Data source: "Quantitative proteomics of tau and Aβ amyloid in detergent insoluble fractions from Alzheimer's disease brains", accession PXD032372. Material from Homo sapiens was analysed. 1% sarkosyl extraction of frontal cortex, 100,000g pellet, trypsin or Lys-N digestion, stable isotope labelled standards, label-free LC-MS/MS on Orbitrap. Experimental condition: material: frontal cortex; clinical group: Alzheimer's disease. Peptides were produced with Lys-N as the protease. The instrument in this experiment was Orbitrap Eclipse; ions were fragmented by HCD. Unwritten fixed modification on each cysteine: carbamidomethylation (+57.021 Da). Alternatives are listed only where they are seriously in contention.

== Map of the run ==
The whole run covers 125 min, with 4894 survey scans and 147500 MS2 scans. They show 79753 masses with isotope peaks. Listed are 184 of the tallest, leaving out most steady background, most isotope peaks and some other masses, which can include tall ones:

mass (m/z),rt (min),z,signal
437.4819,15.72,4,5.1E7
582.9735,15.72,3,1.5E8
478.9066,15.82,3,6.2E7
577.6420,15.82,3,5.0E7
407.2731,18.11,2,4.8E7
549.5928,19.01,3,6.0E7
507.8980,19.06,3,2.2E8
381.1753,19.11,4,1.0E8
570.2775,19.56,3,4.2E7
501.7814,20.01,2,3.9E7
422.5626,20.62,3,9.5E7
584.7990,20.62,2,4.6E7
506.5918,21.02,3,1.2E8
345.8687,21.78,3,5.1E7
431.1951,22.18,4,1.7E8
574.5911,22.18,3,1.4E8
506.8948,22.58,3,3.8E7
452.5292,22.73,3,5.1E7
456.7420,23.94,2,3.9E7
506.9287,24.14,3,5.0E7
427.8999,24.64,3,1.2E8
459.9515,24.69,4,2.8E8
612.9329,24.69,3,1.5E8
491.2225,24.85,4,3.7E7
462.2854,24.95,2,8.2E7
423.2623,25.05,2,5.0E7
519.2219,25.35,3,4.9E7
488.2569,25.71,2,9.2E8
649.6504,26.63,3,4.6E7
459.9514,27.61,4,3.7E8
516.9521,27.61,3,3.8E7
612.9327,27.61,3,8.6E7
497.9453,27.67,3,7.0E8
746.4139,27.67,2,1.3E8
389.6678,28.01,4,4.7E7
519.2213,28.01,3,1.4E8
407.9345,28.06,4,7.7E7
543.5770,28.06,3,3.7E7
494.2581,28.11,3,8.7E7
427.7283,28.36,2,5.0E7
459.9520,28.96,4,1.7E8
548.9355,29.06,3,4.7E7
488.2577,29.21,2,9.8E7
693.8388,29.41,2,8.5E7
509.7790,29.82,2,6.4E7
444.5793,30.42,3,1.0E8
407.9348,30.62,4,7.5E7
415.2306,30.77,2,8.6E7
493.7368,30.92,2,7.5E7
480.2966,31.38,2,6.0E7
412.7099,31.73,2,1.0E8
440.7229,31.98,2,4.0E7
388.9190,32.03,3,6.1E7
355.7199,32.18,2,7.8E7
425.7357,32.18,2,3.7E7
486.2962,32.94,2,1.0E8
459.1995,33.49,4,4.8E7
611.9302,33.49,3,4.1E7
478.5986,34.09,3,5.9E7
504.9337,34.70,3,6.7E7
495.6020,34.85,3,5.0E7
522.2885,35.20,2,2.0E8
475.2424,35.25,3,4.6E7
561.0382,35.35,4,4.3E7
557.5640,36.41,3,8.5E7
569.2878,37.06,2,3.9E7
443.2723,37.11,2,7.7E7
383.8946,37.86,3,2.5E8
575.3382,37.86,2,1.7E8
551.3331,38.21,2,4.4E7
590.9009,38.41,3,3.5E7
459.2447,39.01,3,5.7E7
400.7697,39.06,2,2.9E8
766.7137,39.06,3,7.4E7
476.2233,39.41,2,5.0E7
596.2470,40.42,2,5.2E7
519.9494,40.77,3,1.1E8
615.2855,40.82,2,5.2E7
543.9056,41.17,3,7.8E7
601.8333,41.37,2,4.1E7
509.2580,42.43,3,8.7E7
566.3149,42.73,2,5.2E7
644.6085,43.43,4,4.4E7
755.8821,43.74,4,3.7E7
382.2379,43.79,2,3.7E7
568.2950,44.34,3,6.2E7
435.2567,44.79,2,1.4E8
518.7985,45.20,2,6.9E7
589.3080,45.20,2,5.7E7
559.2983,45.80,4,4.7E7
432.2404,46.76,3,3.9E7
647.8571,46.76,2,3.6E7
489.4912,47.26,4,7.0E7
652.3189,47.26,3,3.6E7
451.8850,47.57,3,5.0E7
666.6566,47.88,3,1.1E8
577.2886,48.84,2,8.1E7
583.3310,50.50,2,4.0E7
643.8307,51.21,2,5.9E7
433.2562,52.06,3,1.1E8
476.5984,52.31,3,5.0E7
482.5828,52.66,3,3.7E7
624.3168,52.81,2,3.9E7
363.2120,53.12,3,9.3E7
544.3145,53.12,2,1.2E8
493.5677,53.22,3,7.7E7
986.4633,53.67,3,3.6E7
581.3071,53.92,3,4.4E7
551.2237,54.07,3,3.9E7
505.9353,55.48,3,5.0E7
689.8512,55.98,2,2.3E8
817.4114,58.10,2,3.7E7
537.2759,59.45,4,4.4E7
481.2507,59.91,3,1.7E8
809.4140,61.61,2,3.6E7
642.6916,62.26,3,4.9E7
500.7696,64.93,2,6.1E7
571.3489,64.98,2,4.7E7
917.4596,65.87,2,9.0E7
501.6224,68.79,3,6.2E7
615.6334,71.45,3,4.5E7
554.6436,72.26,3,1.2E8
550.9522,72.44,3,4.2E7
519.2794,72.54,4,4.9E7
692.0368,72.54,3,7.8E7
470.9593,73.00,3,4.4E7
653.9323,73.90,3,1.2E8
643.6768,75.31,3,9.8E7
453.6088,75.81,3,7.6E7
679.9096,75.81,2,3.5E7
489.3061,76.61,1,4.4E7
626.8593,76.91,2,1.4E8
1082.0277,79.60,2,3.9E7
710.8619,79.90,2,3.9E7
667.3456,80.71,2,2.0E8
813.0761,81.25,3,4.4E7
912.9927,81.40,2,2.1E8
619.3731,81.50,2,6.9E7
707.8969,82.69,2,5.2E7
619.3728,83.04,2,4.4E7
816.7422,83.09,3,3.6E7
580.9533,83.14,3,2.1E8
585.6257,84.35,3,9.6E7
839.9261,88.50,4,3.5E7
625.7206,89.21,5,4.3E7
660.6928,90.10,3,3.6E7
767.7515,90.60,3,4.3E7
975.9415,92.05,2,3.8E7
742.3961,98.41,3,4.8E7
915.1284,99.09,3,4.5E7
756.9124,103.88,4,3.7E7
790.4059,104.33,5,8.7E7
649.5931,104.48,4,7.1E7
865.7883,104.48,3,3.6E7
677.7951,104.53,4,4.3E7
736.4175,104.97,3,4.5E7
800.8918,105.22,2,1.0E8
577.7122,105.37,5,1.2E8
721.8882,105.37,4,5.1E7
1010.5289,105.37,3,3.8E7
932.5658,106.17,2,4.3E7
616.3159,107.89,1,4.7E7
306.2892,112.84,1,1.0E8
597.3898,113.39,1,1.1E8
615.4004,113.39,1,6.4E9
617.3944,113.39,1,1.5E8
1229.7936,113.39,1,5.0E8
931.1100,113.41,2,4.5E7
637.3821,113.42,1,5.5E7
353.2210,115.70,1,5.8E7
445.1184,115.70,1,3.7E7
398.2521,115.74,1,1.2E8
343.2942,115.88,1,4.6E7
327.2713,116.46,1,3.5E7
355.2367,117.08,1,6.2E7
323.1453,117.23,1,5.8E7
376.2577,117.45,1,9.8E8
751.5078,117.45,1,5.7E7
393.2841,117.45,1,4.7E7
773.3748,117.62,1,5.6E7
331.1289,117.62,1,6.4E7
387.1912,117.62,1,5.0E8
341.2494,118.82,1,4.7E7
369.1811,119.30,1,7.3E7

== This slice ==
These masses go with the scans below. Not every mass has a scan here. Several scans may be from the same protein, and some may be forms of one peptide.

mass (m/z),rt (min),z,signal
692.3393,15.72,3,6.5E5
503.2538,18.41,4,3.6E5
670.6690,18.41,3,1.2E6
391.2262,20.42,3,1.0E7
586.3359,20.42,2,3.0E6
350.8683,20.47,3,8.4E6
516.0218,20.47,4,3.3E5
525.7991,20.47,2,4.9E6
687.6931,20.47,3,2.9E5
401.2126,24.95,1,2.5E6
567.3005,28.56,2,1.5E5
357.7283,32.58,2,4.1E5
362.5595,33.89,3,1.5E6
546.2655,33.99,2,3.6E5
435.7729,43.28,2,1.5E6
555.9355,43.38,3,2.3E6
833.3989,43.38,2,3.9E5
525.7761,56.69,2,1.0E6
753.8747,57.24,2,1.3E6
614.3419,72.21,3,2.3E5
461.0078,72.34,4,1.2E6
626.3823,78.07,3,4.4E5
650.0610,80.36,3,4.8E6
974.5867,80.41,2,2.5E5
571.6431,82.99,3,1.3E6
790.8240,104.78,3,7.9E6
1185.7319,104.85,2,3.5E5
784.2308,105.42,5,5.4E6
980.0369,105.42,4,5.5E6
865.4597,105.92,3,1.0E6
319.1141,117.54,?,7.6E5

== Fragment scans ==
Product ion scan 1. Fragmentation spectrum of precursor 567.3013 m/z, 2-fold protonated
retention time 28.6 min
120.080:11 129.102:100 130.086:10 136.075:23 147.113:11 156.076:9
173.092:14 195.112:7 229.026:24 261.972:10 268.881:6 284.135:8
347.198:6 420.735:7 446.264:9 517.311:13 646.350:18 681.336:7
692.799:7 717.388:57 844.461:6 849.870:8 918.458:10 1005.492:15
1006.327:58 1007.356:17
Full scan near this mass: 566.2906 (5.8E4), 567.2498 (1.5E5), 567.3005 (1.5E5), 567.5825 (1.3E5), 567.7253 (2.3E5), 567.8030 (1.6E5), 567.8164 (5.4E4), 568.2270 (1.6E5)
Top candidate: KSANSWLAEK, 0.90
Protein: Uncharacterized protein KIAA0513 (KIAA0513, O60268)
Interpreted peaks: y1-H2O 129.10; y1-NH3 130.09; y1 147.11; y3 347.20; y5 646.35; y8 918.46; y9 1005.49

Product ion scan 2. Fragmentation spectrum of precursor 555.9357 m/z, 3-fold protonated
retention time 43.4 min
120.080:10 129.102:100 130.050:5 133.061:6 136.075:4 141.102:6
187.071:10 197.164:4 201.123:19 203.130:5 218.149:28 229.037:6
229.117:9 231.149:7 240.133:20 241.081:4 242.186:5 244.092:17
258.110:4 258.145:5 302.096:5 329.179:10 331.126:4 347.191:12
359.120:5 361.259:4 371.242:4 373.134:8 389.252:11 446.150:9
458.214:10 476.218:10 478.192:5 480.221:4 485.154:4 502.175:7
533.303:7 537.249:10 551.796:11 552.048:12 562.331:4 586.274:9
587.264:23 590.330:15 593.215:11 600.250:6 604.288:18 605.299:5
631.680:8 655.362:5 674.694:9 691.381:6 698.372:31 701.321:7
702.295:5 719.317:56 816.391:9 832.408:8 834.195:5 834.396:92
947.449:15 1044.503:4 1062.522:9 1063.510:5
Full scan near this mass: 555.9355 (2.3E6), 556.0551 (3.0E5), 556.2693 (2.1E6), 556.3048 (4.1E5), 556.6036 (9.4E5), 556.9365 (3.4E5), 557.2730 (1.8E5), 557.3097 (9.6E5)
Top candidate: KIFSGGEDLDQEEKA, 0.99
Protein: Uncharacterized protein KIAA0513 (KIAA0513, O60268)
Interpreted peaks: imm. F 120.08; internal-GE 187.07; y2-NH3 201.12; y2 218.15; internal-DL 229.12; internal-EK-H2O 240.13; b2 242.19; internal-DQ 244.09; internal-QE 258.11; internal-EK 258.15; internal-GED 302.10; y3-H2O 329.18; internal-SGGE 331.13; y3 347.19; internal-GGED 359.12; a3 361.26; b3-H2O 371.24; internal-DQE 373.13; b3 389.25; internal-DQEE 502.18; b5 533.30; a6 562.33; y5-H2O 586.27; y5-NH3 587.26; b6 590.33; y5 604.29; y6-H2O 701.32; y6-NH3 702.30; y6 719.32; b8-H2O 816.39; y7 832.41; b8 834.40; y8 947.45; b10-H2O 1044.50; b10 1062.52

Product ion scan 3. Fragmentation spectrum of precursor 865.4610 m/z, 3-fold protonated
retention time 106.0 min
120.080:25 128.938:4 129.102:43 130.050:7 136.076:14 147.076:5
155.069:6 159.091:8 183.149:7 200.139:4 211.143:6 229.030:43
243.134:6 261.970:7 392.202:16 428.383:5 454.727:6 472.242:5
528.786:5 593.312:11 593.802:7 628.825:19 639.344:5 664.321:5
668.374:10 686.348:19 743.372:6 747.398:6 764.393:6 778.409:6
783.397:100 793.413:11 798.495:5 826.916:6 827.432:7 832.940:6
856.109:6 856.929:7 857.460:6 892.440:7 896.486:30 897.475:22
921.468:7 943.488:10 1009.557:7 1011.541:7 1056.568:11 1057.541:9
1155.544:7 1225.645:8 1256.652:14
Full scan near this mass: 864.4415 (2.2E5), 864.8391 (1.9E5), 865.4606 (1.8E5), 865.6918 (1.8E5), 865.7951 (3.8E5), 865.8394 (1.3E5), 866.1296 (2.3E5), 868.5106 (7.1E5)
Top candidate: KEGNASGVSLLEALDTILPPTRPTD, 0.90
Protein: Elongation factor 1-alpha 2 (EEF1A2, Q05639)
Interpreted peaks: internal-LP-CO 183.15; internal-LP 211.14; internal-LE 243.13; y7^2 392.20; b10^2 472.24; b11^2 528.79; b12^2 593.31; b13^2 628.83; y6 686.35; b8 743.37; y7 783.40; b16^2 793.41; y8 896.49; b18-H2O^2 897.48; b10 943.49; y9 1009.56; b11 1056.57; y11 1225.65; b13 1256.65

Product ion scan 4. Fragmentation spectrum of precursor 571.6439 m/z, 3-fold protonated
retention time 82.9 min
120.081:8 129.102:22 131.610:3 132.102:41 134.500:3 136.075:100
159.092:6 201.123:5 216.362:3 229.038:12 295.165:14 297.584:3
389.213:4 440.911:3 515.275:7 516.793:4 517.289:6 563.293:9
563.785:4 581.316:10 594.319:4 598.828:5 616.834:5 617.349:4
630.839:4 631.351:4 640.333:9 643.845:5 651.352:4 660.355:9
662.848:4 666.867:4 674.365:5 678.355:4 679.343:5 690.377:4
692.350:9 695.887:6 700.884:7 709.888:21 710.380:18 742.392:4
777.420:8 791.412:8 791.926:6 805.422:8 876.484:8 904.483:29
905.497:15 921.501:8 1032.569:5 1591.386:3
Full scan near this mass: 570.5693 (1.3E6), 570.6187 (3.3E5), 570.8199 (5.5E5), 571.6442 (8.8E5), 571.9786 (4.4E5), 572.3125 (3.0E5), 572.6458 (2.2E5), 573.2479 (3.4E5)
Top candidate: KRYDEIVKEVSAYI, 0.99
Protein: Elongation factor 1-alpha 2 (EEF1A2, Q05639)
Interpreted peaks: y1 132.10; imm. Y 136.08; y2 295.17; b8^2 516.79; b4 563.29; b9^2 581.32; b10^2 630.84; b11^2 674.37; b5 692.35; b12-H2O^2 700.88; b12^2 709.89; a6 777.42; b13^2 791.41; b6 805.42; b7 904.48; b8 1032.57

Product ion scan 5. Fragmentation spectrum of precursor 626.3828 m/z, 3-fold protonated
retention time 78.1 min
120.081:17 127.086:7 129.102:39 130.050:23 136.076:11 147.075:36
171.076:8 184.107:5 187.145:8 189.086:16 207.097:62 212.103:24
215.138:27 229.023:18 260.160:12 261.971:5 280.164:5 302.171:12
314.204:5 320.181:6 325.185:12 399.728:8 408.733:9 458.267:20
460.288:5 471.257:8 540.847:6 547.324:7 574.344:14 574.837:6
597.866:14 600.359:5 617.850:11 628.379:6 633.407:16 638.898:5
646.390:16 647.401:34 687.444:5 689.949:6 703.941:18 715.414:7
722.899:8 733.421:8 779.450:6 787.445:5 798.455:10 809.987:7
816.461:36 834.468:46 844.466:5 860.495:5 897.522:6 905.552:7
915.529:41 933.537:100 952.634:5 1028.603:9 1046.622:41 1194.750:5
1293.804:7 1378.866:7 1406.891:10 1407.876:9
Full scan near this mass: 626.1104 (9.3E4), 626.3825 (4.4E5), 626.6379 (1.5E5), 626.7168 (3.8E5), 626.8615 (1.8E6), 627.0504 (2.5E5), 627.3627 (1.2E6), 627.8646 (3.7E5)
Top candidate: KLLGRVTIAQGGVLPNIQ, 0.90
Protein: Histone H2A type 1-B/E (H2AC4, P04908) (or a close relative)
Interpreted peaks: y1-NH3 130.05; y1 147.08; y2 260.16; y4 471.26; b10^2 540.85; b12^2 597.87; b13-NH3^2 638.90; b13^2 647.40; b14^2 703.94; y14^2 733.42; b9 952.63; b12 1194.75; b13 1293.80; b14 1406.89

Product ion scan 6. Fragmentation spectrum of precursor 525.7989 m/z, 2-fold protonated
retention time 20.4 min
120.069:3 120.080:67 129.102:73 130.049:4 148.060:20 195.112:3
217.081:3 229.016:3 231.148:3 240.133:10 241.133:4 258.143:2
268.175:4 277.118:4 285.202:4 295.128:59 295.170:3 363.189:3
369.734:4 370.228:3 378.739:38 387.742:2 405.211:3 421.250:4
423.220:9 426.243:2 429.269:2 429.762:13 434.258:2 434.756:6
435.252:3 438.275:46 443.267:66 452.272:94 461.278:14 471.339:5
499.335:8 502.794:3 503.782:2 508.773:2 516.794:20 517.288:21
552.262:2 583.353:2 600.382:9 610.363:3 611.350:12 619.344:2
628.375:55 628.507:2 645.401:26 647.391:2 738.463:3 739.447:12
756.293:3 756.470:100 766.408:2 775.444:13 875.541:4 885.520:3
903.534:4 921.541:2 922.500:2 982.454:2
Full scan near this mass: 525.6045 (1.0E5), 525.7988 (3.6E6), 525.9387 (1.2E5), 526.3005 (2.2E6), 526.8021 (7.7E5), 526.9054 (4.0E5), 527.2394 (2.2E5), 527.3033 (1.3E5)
Top candidate: KRTIEKFE, 0.99
Protein: Elongation factor 1-alpha 2 (EEF1A2, Q05639) (or a close relative)
Interpreted peaks: imm. F 120.08; y1-H2O 130.05; y1 148.06; internal-EK-H2O 240.13; internal-EK 258.14; b2-NH3 268.18; y2-H2O 277.12; b2 285.20; y2 295.13; b6-H2O^2 369.73; b6-NH3^2 370.23; b6^2 378.74; y3-H2O 405.21; y3 423.22; b7-H2O^2 443.27; b7^2 452.27; a4 471.34; b4 499.34; prec-H2O^2 516.79; prec-NH3^2 517.29; y4 552.26; a5 600.38; b5-H2O 610.36; b5-NH3 611.35; b5 628.38; b6-H2O 738.46; b6-NH3 739.45; b6 756.47; a7 875.54; b7-H2O 885.52; b7 903.53; y7 922.50

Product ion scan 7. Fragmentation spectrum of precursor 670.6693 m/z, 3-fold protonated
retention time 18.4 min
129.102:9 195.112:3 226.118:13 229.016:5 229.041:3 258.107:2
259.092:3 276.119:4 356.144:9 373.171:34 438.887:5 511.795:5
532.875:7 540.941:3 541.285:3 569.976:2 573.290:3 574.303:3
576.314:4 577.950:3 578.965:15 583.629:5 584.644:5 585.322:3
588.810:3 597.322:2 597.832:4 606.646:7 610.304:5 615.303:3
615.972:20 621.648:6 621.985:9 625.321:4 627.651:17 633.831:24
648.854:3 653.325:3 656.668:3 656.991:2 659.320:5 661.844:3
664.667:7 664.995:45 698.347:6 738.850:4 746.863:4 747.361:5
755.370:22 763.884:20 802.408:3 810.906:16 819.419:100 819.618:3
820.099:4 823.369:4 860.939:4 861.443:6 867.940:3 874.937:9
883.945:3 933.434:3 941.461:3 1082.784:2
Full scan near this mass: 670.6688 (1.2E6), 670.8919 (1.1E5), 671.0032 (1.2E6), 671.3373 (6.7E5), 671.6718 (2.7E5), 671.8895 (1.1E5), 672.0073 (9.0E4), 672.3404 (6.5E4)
Top candidate: KGPLARRNEEDENKPQE, 0.99
Protein: Uncharacterized protein KIAA0513 (KIAA0513, O60268)
Interpreted peaks: internal-PQ 226.12; y2-H2O 258.11; y2-NH3 259.09; y2 276.12; y3-NH3 356.14; y3 373.17; b9^2 511.80; b10^2 576.31; y5 615.30; b11-NH3^2 625.32; b11^2 633.83; prec-H2O^3 664.67; prec-NH3^3 665.00; b12^2 698.35; b13-NH3^2 746.86; b13-NH3^2 iso1 747.36; b13^2 755.37; b14-NH3^2 810.91; b14^2 819.42; b15^2 867.94; y16^2 941.46

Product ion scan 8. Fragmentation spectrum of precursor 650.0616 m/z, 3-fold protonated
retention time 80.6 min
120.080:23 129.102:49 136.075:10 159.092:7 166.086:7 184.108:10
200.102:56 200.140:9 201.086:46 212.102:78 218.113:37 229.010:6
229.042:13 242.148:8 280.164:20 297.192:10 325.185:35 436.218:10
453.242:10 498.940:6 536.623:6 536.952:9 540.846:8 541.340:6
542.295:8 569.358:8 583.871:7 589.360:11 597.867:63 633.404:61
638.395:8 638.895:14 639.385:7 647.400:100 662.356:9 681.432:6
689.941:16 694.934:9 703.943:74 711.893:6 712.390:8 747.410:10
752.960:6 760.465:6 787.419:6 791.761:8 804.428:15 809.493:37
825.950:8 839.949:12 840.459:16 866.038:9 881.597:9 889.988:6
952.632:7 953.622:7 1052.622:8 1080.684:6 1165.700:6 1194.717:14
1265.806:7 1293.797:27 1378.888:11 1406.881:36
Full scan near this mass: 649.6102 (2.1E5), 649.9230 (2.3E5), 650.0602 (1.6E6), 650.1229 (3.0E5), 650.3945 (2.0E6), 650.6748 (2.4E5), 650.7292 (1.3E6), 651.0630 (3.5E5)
Relative to scan 5, the neutral mass is about 71.04 Da heavier. The peaks in common include that scan's b9, b10^2, b12^2, b13, b13^2, b14 and b14^2. Shifted by that mass: scan 5's y1 to 218.11 (y2 here), y4 to 542.30 (y5 here).
Top candidate: KLLGRVTIAQGGVLPNIQA, 0.99
Protein: Histone H2A type 1-B/E (H2AC4, P04908) (or a close relative)
Interpreted peaks: internal-PN-CO 184.11; y2-H2O 200.10; y2-NH3 201.09; internal-PN 212.10; y2 218.11; internal-IQ 242.15; internal-LPN 325.19; internal-PNIQ 453.24; b10^2 540.85; y5 542.30; b11^2 569.36; b12-NH3^2 589.36; b12^2 597.87; b13-H2O^2 638.40; b13-NH3^2 638.90; b13^2 647.40; b14-H2O^2 694.93; b14^2 703.94; b16^2 809.49; b17^2 866.04; b8 881.60; b9 952.63; b10 1080.68; b12 1194.72; a13 1265.81; b13 1293.80; a14 1378.89; b14 1406.88

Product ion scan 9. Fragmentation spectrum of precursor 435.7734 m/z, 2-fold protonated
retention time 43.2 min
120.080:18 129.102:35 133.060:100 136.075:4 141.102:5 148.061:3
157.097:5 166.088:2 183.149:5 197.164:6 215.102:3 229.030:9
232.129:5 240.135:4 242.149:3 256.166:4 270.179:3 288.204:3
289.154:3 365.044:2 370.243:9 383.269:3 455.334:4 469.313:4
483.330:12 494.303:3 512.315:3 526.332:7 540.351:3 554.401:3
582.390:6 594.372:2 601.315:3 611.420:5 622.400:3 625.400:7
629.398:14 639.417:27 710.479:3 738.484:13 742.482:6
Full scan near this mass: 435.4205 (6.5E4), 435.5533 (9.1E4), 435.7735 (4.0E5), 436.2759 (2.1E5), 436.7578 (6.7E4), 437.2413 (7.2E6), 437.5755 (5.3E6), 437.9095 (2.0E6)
Top candidate: KQLIVGVN, 0.99
Protein: Elongation factor 1-alpha 2 (EEF1A2, Q05639) (or a close relative)
Interpreted peaks: internal-VG-CO 129.10; y1 133.06; internal-VG 157.10; y2-NH3 215.10; y2 232.13; b2-NH3 240.14; internal-QL 242.15; internal-VGV 256.17; internal-IVG 270.18; y3 289.15; b3 370.24; a4 455.33; b4 483.33; a5 554.40; b5 582.39; a6 611.42; b6 639.42; b7 738.48

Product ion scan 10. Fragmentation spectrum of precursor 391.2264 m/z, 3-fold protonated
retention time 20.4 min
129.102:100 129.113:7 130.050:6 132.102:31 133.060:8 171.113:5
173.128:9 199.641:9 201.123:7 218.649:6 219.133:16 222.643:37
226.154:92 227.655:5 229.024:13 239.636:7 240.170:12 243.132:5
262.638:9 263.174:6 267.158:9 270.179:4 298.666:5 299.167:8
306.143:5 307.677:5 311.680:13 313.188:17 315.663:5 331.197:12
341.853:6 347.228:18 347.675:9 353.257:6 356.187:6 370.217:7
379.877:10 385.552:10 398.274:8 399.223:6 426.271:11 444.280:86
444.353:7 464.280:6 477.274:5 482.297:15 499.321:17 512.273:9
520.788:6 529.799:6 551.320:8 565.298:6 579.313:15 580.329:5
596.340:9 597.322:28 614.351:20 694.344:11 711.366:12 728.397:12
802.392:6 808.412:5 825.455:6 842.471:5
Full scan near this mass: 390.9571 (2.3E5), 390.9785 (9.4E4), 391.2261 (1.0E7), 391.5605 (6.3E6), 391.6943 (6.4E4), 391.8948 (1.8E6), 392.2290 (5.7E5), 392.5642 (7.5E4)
Top candidate: KKLEDNPKSL, 0.99
Protein: Elongation factor 1-alpha 2 (EEF1A2, Q05639)
Interpreted peaks: b2^2 129.10; y1 132.10; y2-H2O 201.12; y2 219.13; y4^2 222.64; internal-PK 226.15; b2-NH3 240.17; internal-LE 243.13; b5-NH3^2 299.17; b5^2 307.68; internal-PKS 313.19; y3 347.23; b3-NH3 353.26; b6-NH3^2 356.19; prec-NH3^3 385.55; y4-H2O 426.27; y4 444.28; b8^2 477.27; b4-NH3 482.30; b4 499.32; b9-NH3^2 512.27; b9^2 520.79; b5-H2O 596.34; b5-NH3 597.32; b5 614.35; b6-NH3 711.37; b6 728.40; y7 802.39; b7-NH3 808.41; b7 825.46

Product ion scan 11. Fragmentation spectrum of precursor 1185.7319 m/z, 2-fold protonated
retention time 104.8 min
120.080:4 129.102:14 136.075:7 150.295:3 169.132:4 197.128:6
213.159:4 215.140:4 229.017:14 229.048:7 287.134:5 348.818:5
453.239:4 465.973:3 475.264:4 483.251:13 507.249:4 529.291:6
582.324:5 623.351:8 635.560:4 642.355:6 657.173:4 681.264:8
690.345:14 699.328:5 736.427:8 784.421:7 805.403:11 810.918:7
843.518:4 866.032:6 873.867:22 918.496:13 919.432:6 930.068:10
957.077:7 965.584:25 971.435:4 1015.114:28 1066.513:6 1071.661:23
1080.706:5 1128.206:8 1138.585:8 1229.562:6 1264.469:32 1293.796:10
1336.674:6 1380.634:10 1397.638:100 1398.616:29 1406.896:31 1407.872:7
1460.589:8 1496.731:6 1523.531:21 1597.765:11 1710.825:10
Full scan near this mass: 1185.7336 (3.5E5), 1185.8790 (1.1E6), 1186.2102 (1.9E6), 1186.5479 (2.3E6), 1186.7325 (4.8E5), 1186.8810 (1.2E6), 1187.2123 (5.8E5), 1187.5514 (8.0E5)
Relative to scan 8, the neutral mass is about 422.29 Da heavier. Shared peaks include scan 8's b10, b13, b14 and b17^2.
Top candidate: KLLGRVTIAQGGVLPNIQAVLLP, 0.90
Protein: Histone H2A type 1-B/E (H2AC4, P04908) (or a close relative)
Interpreted peaks: internal-PNIQAV 623.35; b17^2 866.03; b18^2 930.07; b19-NH3^2 957.08; b19^2 965.58; b20^2 1015.11; b21^2 1071.66; b10 1080.71; b22^2 1128.21; b13 1293.80; b14 1406.90

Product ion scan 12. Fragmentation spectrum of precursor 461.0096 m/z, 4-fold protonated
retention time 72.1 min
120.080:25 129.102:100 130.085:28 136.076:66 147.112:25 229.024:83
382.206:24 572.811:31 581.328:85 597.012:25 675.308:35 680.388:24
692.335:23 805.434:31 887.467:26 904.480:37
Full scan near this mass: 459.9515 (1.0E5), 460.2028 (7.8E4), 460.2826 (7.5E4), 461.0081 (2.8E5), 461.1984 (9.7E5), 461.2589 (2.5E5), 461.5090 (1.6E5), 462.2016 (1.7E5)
Against scan 4, the neutral mass is about 128.10 Da heavier. Shared peaks include scan 4's b5, b6 and b7.
Top candidate: KRYDEIVKEVSAYIK, 0.90
Protein: Elongation factor 1-alpha 2 (EEF1A2, Q05639)
Interpreted peaks: y1-H2O 129.10; y1-NH3 130.09; imm. Y 136.08; y1 147.11; b9-NH3^2 572.81; y5 581.33; b5-NH3 675.31; y6 680.39; b5 692.34; b6 805.43; b7-NH3 887.47; b7 904.48

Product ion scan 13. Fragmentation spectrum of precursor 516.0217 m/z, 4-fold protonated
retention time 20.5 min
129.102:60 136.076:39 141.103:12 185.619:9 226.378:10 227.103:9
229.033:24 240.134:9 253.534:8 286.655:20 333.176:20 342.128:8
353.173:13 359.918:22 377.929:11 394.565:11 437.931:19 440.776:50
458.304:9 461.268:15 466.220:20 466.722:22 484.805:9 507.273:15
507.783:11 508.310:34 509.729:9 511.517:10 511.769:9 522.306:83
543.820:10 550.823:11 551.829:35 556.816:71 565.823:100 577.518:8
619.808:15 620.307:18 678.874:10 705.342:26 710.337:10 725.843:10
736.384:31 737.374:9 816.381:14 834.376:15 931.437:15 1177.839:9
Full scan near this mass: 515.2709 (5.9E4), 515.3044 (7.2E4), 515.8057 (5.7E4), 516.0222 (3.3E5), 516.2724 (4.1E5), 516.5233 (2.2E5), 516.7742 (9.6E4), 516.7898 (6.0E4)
Top candidate: KRPRAVTAYSPEDEKKGE, 0.90
Protein: Uncharacterized protein KIAA0513 (KIAA0513, O60268)
Interpreted peaks: imm. Y 136.08; internal-PE 227.10; y5-H2O^2 286.66; y3 333.18; internal-PED 342.13; y6^2 353.17; b8^2 440.78; y4 461.27; y8^2 466.22; y8^2 iso1 466.72; y9^2 509.73; prec-H2O^4 511.52; prec-NH3^4 511.77; b9^2 522.31; b10-H2O^2 556.82; b10^2 565.82; b12^2 678.87; y6 705.34; b13^2 736.38; y7-H2O 816.38; y7 834.38; y8 931.44

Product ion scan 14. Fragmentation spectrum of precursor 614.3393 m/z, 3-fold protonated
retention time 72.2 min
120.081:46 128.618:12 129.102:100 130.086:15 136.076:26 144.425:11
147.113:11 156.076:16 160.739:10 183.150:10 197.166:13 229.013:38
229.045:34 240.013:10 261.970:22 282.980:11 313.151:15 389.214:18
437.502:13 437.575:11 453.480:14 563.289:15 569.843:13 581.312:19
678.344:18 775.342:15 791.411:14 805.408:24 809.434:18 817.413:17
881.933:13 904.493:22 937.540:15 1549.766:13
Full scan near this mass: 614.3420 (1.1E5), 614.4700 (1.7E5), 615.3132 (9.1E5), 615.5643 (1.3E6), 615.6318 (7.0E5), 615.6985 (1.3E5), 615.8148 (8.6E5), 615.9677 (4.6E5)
Relative to scan 4, this peptide measures about 128.09 Da heavier. Recurring here: that scan's b4, b6, b7, b9^2 and b13^2.
Top candidate: KRYDEIVKEVSAYIK, 0.99
Protein: Elongation factor 1-alpha 2 (EEF1A2, Q05639)
Interpreted peaks: y1-H2O 129.10; y1-NH3 130.09; imm. Y 136.08; y1 147.11; b4 563.29; b9^2 581.31; b13^2 791.41; b6 805.41; y7 809.43; b7 904.49; y8 937.54

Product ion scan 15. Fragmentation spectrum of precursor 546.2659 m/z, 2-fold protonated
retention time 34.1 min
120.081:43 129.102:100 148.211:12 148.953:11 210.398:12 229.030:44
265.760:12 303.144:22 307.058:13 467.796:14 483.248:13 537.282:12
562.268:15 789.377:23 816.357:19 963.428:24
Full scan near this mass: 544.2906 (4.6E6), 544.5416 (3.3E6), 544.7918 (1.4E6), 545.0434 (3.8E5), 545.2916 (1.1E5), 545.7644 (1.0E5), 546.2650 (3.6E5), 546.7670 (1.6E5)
Top candidate: KFGNDVQHF, 0.99
Protein: Growth factor receptor-bound protein 2 (GRB2, P62993)
Interpreted peaks: imm. F 120.08; y2 303.14; b5 562.27; b7 789.38; y7 816.36; y8 963.43

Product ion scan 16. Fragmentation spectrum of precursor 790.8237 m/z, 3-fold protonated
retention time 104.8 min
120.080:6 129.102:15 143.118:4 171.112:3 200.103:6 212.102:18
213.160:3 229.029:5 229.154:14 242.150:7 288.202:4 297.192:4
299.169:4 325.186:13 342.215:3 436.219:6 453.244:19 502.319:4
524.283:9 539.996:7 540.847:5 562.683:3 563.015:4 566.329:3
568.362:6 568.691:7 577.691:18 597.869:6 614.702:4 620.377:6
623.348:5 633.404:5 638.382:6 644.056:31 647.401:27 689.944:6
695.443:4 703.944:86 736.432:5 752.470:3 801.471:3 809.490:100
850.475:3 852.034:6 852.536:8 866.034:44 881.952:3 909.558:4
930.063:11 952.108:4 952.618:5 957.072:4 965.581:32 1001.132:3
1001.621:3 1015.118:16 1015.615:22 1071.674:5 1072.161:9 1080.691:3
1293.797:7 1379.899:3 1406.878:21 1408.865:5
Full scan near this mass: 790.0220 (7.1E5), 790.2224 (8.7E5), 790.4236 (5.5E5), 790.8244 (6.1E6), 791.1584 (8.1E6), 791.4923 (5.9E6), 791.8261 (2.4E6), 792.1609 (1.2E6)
The same neutral mass as scan 11, in a different charge state and at about the same time. Shared peaks include that scan's b10, b13, b14, b17^2, b18^2, b19^2 and b20^2.
Top candidate: KLLGRVTIAQGGVLPNIQAVLLP, 0.99
Protein: Histone H2A type 1-B/E (H2AC4, P04908) (or a close relative)
Interpreted peaks: internal-LG-CO 143.12; internal-LG 171.11; internal-AQ 200.10; internal-PN 212.10; internal-VL 213.16; y2 229.15; internal-IQ 242.15; internal-QAV 299.17; internal-LPN 325.19; internal-PNIQ 453.24; internal-PNIQA 524.28; b10^2 540.85; b12^2 597.87; internal-PNIQAV 623.35; b13^2 647.40; b14^2 703.94; b15^2 752.47; b16^2 809.49; b17^2 866.03; b18^2 930.06; b19-NH3^2 957.07; b19^2 965.58; b20^2 1015.12; b20^2 iso1 1015.62; b10 1080.69; b13 1293.80; b14 1406.88

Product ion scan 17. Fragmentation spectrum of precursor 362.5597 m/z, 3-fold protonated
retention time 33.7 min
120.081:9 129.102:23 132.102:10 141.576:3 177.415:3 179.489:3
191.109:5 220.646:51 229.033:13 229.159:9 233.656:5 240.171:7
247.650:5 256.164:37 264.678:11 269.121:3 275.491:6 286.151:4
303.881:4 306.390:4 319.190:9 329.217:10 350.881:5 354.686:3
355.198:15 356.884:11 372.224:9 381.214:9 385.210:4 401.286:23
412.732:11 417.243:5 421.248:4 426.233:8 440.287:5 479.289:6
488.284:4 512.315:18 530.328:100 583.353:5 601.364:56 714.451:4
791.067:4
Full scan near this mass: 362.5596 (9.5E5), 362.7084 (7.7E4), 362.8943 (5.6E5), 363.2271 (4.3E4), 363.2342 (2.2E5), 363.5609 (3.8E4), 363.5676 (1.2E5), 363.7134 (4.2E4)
Top candidate: KKDIAERLL, 0.99
Protein: Uncharacterized protein KIAA0513 (KIAA0513, O60268)
Interpreted peaks: b2^2 129.10; y1 132.10; b2-NH3 240.17; internal-ER 286.15; b3-NH3 355.20; prec-NH3^3 356.88; b3 372.22; y3 401.29; b7-NH3^2 412.73; b7^2 421.25; y8^2 479.29; y4-H2O 512.32; y4 530.33; y5-H2O 583.35; y5 601.36; y6 714.45

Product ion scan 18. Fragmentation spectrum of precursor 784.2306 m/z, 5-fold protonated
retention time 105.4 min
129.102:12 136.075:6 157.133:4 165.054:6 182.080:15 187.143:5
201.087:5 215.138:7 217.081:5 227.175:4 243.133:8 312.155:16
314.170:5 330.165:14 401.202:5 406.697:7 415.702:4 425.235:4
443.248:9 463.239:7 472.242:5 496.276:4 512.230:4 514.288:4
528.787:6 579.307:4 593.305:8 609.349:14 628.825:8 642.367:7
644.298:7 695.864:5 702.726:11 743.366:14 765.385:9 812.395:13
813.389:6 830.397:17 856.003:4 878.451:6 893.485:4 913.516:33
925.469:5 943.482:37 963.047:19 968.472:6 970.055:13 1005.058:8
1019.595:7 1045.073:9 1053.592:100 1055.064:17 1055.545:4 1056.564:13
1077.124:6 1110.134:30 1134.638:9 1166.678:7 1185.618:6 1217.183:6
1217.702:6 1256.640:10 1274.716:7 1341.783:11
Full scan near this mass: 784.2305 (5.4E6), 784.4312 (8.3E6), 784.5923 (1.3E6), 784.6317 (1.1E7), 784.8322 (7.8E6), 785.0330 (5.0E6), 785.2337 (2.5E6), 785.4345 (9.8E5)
Compared with scan 3, this peptide measures about 1322.76 Da heavier. Shared peaks include that scan's b8, b10, b10^2, b11, b11^2, b12^2, b13 and b13^2. Moved by the same mass, divided by the ion's charge: scan 3's y7^2 to 1053.59 (y18^2 here).
Top candidate: KEGNASGVSLLEALDTILPPTRPTDKPLRLPLQDVY, 0.90
Protein: Elongation factor 1-alpha 2 (EEF1A2, Q05639)
Interpreted peaks: imm. Y 136.08; y1 182.08; internal-TI-CO 187.14; internal-EA 201.09; internal-TI 215.14; internal-DT 217.08; internal-LL 227.18; internal-LE 243.13; internal-LDT-H2O 312.16; internal-LEA 314.17; internal-LDT 330.17; internal-ALDT 401.20; b9-H2O^2 406.70; b9^2 415.70; internal-SLLE 443.25; b10-H2O^2 463.24; b10^2 472.24; b11^2 528.79; b12^2 593.31; b13^2 628.83; b7 644.30; y18^3 702.73; b8 743.37; b9-H2O 812.40; b9 830.40; b10-H2O 925.47; b10 943.48; y17^2 1005.06; y18^2 1053.59; b11 1056.56; y19^2 1110.13; y20^2 1166.68; b12 1185.62; y21^2 1217.18; b13 1256.64; y22^2 1274.72; y11 1341.78

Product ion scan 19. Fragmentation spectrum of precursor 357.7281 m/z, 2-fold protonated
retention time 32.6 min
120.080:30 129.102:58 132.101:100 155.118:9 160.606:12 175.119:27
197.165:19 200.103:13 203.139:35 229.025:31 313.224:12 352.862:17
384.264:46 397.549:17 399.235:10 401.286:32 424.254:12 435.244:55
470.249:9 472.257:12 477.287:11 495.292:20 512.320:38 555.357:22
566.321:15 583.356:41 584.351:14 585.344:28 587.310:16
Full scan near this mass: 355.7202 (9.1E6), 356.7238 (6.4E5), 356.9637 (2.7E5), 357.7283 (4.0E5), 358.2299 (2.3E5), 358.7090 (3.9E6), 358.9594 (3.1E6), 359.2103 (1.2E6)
Top candidate: KAQALAI, 0.40; else KALAQAL, 0.15; else something unlisted, 0.45
Interpreted peaks, taking the likeliest candidate: y1 132.10; y2 203.14; b4 399.24; b5-NH3 495.29; b5 512.32; a6 555.36; b6 583.36

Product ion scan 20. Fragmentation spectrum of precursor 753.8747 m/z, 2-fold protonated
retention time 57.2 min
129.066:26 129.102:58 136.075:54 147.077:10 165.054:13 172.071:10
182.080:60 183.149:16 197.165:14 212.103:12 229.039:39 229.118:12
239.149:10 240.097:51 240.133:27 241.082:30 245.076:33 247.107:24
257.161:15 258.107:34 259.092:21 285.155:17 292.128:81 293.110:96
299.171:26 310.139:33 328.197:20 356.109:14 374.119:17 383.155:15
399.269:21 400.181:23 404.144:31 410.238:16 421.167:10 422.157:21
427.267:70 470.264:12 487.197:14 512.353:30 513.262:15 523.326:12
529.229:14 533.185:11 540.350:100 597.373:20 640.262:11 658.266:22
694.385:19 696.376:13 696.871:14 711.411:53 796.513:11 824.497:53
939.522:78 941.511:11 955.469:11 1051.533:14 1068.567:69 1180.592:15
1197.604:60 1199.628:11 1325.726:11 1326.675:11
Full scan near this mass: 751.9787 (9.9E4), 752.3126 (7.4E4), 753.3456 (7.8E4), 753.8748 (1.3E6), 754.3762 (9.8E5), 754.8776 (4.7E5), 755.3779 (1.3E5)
Top candidate: KQAVIGNLDEEQY, 0.99
Protein: Uncharacterized protein KIAA0513 (KIAA0513, O60268)
Interpreted peaks: imm. Y 136.08; internal-GN 172.07; y1 182.08; internal-LD 229.12; b2-H2O 239.15; internal-EQ-H2O 240.10; b2-NH3 240.13; internal-EE-H2O 241.08; internal-DE 245.08; b2 257.16; internal-EQ 258.11; internal-EE 259.09; internal-IGN 285.16; y2-H2O 292.13; y2-NH3 293.11; internal-QAV 299.17; y2 310.14; b3 328.20; internal-DEE-H2O 356.11; internal-DEE 374.12; a4 399.27; internal-GNLD 400.18; b4-NH3 410.24; y3-H2O 421.17; y3-NH3 422.16; b4 427.27; b9^2 470.26; a5 512.35; b5-NH3 523.33; b5 540.35; b6 597.37; b7-NH3 694.39; b7 711.41; b8 824.50; b9 939.52; b10-NH3 1051.53; b10 1068.57; b11-NH3 1180.59; b11 1197.60

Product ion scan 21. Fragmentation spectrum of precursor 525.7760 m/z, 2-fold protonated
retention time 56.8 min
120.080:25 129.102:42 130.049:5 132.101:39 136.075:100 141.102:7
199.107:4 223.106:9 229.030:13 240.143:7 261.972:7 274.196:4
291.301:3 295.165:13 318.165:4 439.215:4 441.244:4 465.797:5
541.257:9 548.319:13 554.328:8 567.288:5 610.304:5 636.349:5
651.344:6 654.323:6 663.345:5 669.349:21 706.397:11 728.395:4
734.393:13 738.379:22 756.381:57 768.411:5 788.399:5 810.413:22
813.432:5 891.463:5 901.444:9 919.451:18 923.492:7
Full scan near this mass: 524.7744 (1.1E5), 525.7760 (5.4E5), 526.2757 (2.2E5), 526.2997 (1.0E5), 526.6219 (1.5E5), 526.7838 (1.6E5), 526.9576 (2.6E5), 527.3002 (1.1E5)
Top candidate: KPAGSIDSYL, 0.99
Protein: Uncharacterized protein KIAA0513 (KIAA0513, O60268)
Interpreted peaks: y1 132.10; imm. Y 136.08; y2 295.17; b5 441.24; internal-PAGSID 541.26; b6 554.33; y5 610.30; b7-H2O 651.34; b7 669.35; a8 728.40; b8-H2O 738.38; b8 756.38; b9-H2O 901.44; b9 919.45

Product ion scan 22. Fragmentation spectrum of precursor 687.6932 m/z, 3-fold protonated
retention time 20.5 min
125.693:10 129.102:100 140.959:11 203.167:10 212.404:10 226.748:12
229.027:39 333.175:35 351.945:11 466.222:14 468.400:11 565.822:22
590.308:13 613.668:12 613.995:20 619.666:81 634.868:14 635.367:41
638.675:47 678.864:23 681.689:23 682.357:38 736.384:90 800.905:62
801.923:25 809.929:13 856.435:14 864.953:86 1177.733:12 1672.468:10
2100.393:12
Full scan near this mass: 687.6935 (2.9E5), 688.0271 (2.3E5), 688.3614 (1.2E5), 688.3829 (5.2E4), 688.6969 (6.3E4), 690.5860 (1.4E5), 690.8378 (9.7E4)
The same neutral mass as scan 13, at another charge and at about the same time. Shared peaks include that scan's b10^2, b12^2, b13^2, y3 and y8^2.
Top candidate: KRPRAVTAYSPEDEKKGE, 0.90
Protein: Uncharacterized protein KIAA0513 (KIAA0513, O60268)
Interpreted peaks: y3 333.18; y8^2 466.22; b10^2 565.82; y5 590.31; b12^2 678.86; prec-H2O^3 681.69; b13^2 736.38; b14^2 800.91; b15-NH3^2 856.44; b15^2 864.95

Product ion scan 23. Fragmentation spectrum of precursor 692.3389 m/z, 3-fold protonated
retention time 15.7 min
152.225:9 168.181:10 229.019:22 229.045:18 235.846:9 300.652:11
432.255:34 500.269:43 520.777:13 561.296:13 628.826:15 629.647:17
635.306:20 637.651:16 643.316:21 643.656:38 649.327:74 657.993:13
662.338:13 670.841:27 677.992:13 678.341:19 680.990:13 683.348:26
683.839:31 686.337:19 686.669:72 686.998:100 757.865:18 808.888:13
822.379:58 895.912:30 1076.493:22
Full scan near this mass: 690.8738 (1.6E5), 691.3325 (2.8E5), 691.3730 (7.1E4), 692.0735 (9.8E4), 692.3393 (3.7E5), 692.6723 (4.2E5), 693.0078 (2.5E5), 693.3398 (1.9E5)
Top candidate: KRSPTTRGDAGEEEEKRE, 0.90
Protein: Uncharacterized protein KIAA0513 (KIAA0513, O60268)
Interpreted peaks: y3 432.26; b9^2 500.27; y4 561.30; b12^2 628.83; prec-H2O^3 686.34; prec-NH3^3 686.67; prec-NH3^3 iso1 687.00; b14^2 757.87; b15^2 822.38; y16^2 895.91; y9 1076.49

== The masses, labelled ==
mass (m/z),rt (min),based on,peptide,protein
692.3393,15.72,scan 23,KRSPTTRGDAGEEEEKRE,KIAA0513
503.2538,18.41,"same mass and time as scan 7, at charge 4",KGPLARRNEEDENKPQE,KIAA0513
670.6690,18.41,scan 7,KGPLARRNEEDENKPQE,KIAA0513
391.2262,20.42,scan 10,KKLEDNPKSL,EEF1A2
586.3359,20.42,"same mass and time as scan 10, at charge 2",KKLEDNPKSL,EEF1A2
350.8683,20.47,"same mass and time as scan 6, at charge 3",KRTIEKFE,EEF1A2 (or a close relative)
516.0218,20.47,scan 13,KRPRAVTAYSPEDEKKGE,KIAA0513
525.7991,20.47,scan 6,KRTIEKFE,EEF1A2 (or a close relative)
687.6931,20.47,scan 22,KRPRAVTAYSPEDEKKGE,KIAA0513
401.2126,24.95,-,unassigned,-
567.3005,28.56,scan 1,KSANSWLAEK,KIAA0513
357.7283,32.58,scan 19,KAQALAI (only a guess),-
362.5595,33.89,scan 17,KKDIAERLL,KIAA0513
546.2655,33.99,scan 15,KFGNDVQHF,GRB2
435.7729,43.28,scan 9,KQLIVGVN,EEF1A2 (or a close relative)
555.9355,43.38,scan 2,KIFSGGEDLDQEEKA,KIAA0513
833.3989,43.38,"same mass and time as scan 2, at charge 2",KIFSGGEDLDQEEKA,KIAA0513
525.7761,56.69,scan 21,KPAGSIDSYL,KIAA0513
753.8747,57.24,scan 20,KQAVIGNLDEEQY,KIAA0513
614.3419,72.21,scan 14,KRYDEIVKEVSAYIK,EEF1A2
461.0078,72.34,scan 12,KRYDEIVKEVSAYIK,EEF1A2
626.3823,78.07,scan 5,KLLGRVTIAQGGVLPNIQ,H2AC4 (or a close relative)
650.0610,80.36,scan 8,KLLGRVTIAQGGVLPNIQA,H2AC4 (or a close relative)
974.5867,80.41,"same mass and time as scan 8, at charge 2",KLLGRVTIAQGGVLPNIQA,H2AC4 (or a close relative)
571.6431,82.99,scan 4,KRYDEIVKEVSAYI,EEF1A2
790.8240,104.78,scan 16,KLLGRVTIAQGGVLPNIQAVLLP,H2AC4 (or a close relative)
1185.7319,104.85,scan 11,KLLGRVTIAQGGVLPNIQAVLLP,H2AC4 (or a close relative)
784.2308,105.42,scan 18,KEGNASGVSLLEALDTILPPTRPTDKPLRLPLQDVY,EEF1A2
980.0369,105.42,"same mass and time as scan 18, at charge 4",KEGNASGVSLLEALDTILPPTRPTDKPLRLPLQDVY,EEF1A2
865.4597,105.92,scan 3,KEGNASGVSLLEALDTILPPTRPTD,EEF1A2
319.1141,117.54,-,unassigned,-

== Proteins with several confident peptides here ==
- Scans 1, 2, 7, 13, 17, 20, 21, 22 and 23: 8 peptides of Uncharacterized protein KIAA0513 (KIAA0513, O60268). These scans cover residues 105-119, 204-231, 253-287, 321-338 and 386-398 of its 411 residues.
- Scans 3, 4, 6, 9, 10, 12, 14 and 18: 7 peptides of Elongation factor 1-alpha 2 (EEF1A2, Q05639). These scans cover residues 36-43, 146-153, 165-179, 219-254 and 385-394 of its 463 residues. 2 of the peptides could also come from a close relative.
- Scans 5, 8, 11 and 16: 3 peptides of Histone H2A type 1-B/E (H2AC4, P04908). These scans cover residues 96-118 of its 130 residues. Each could also come from a close relative.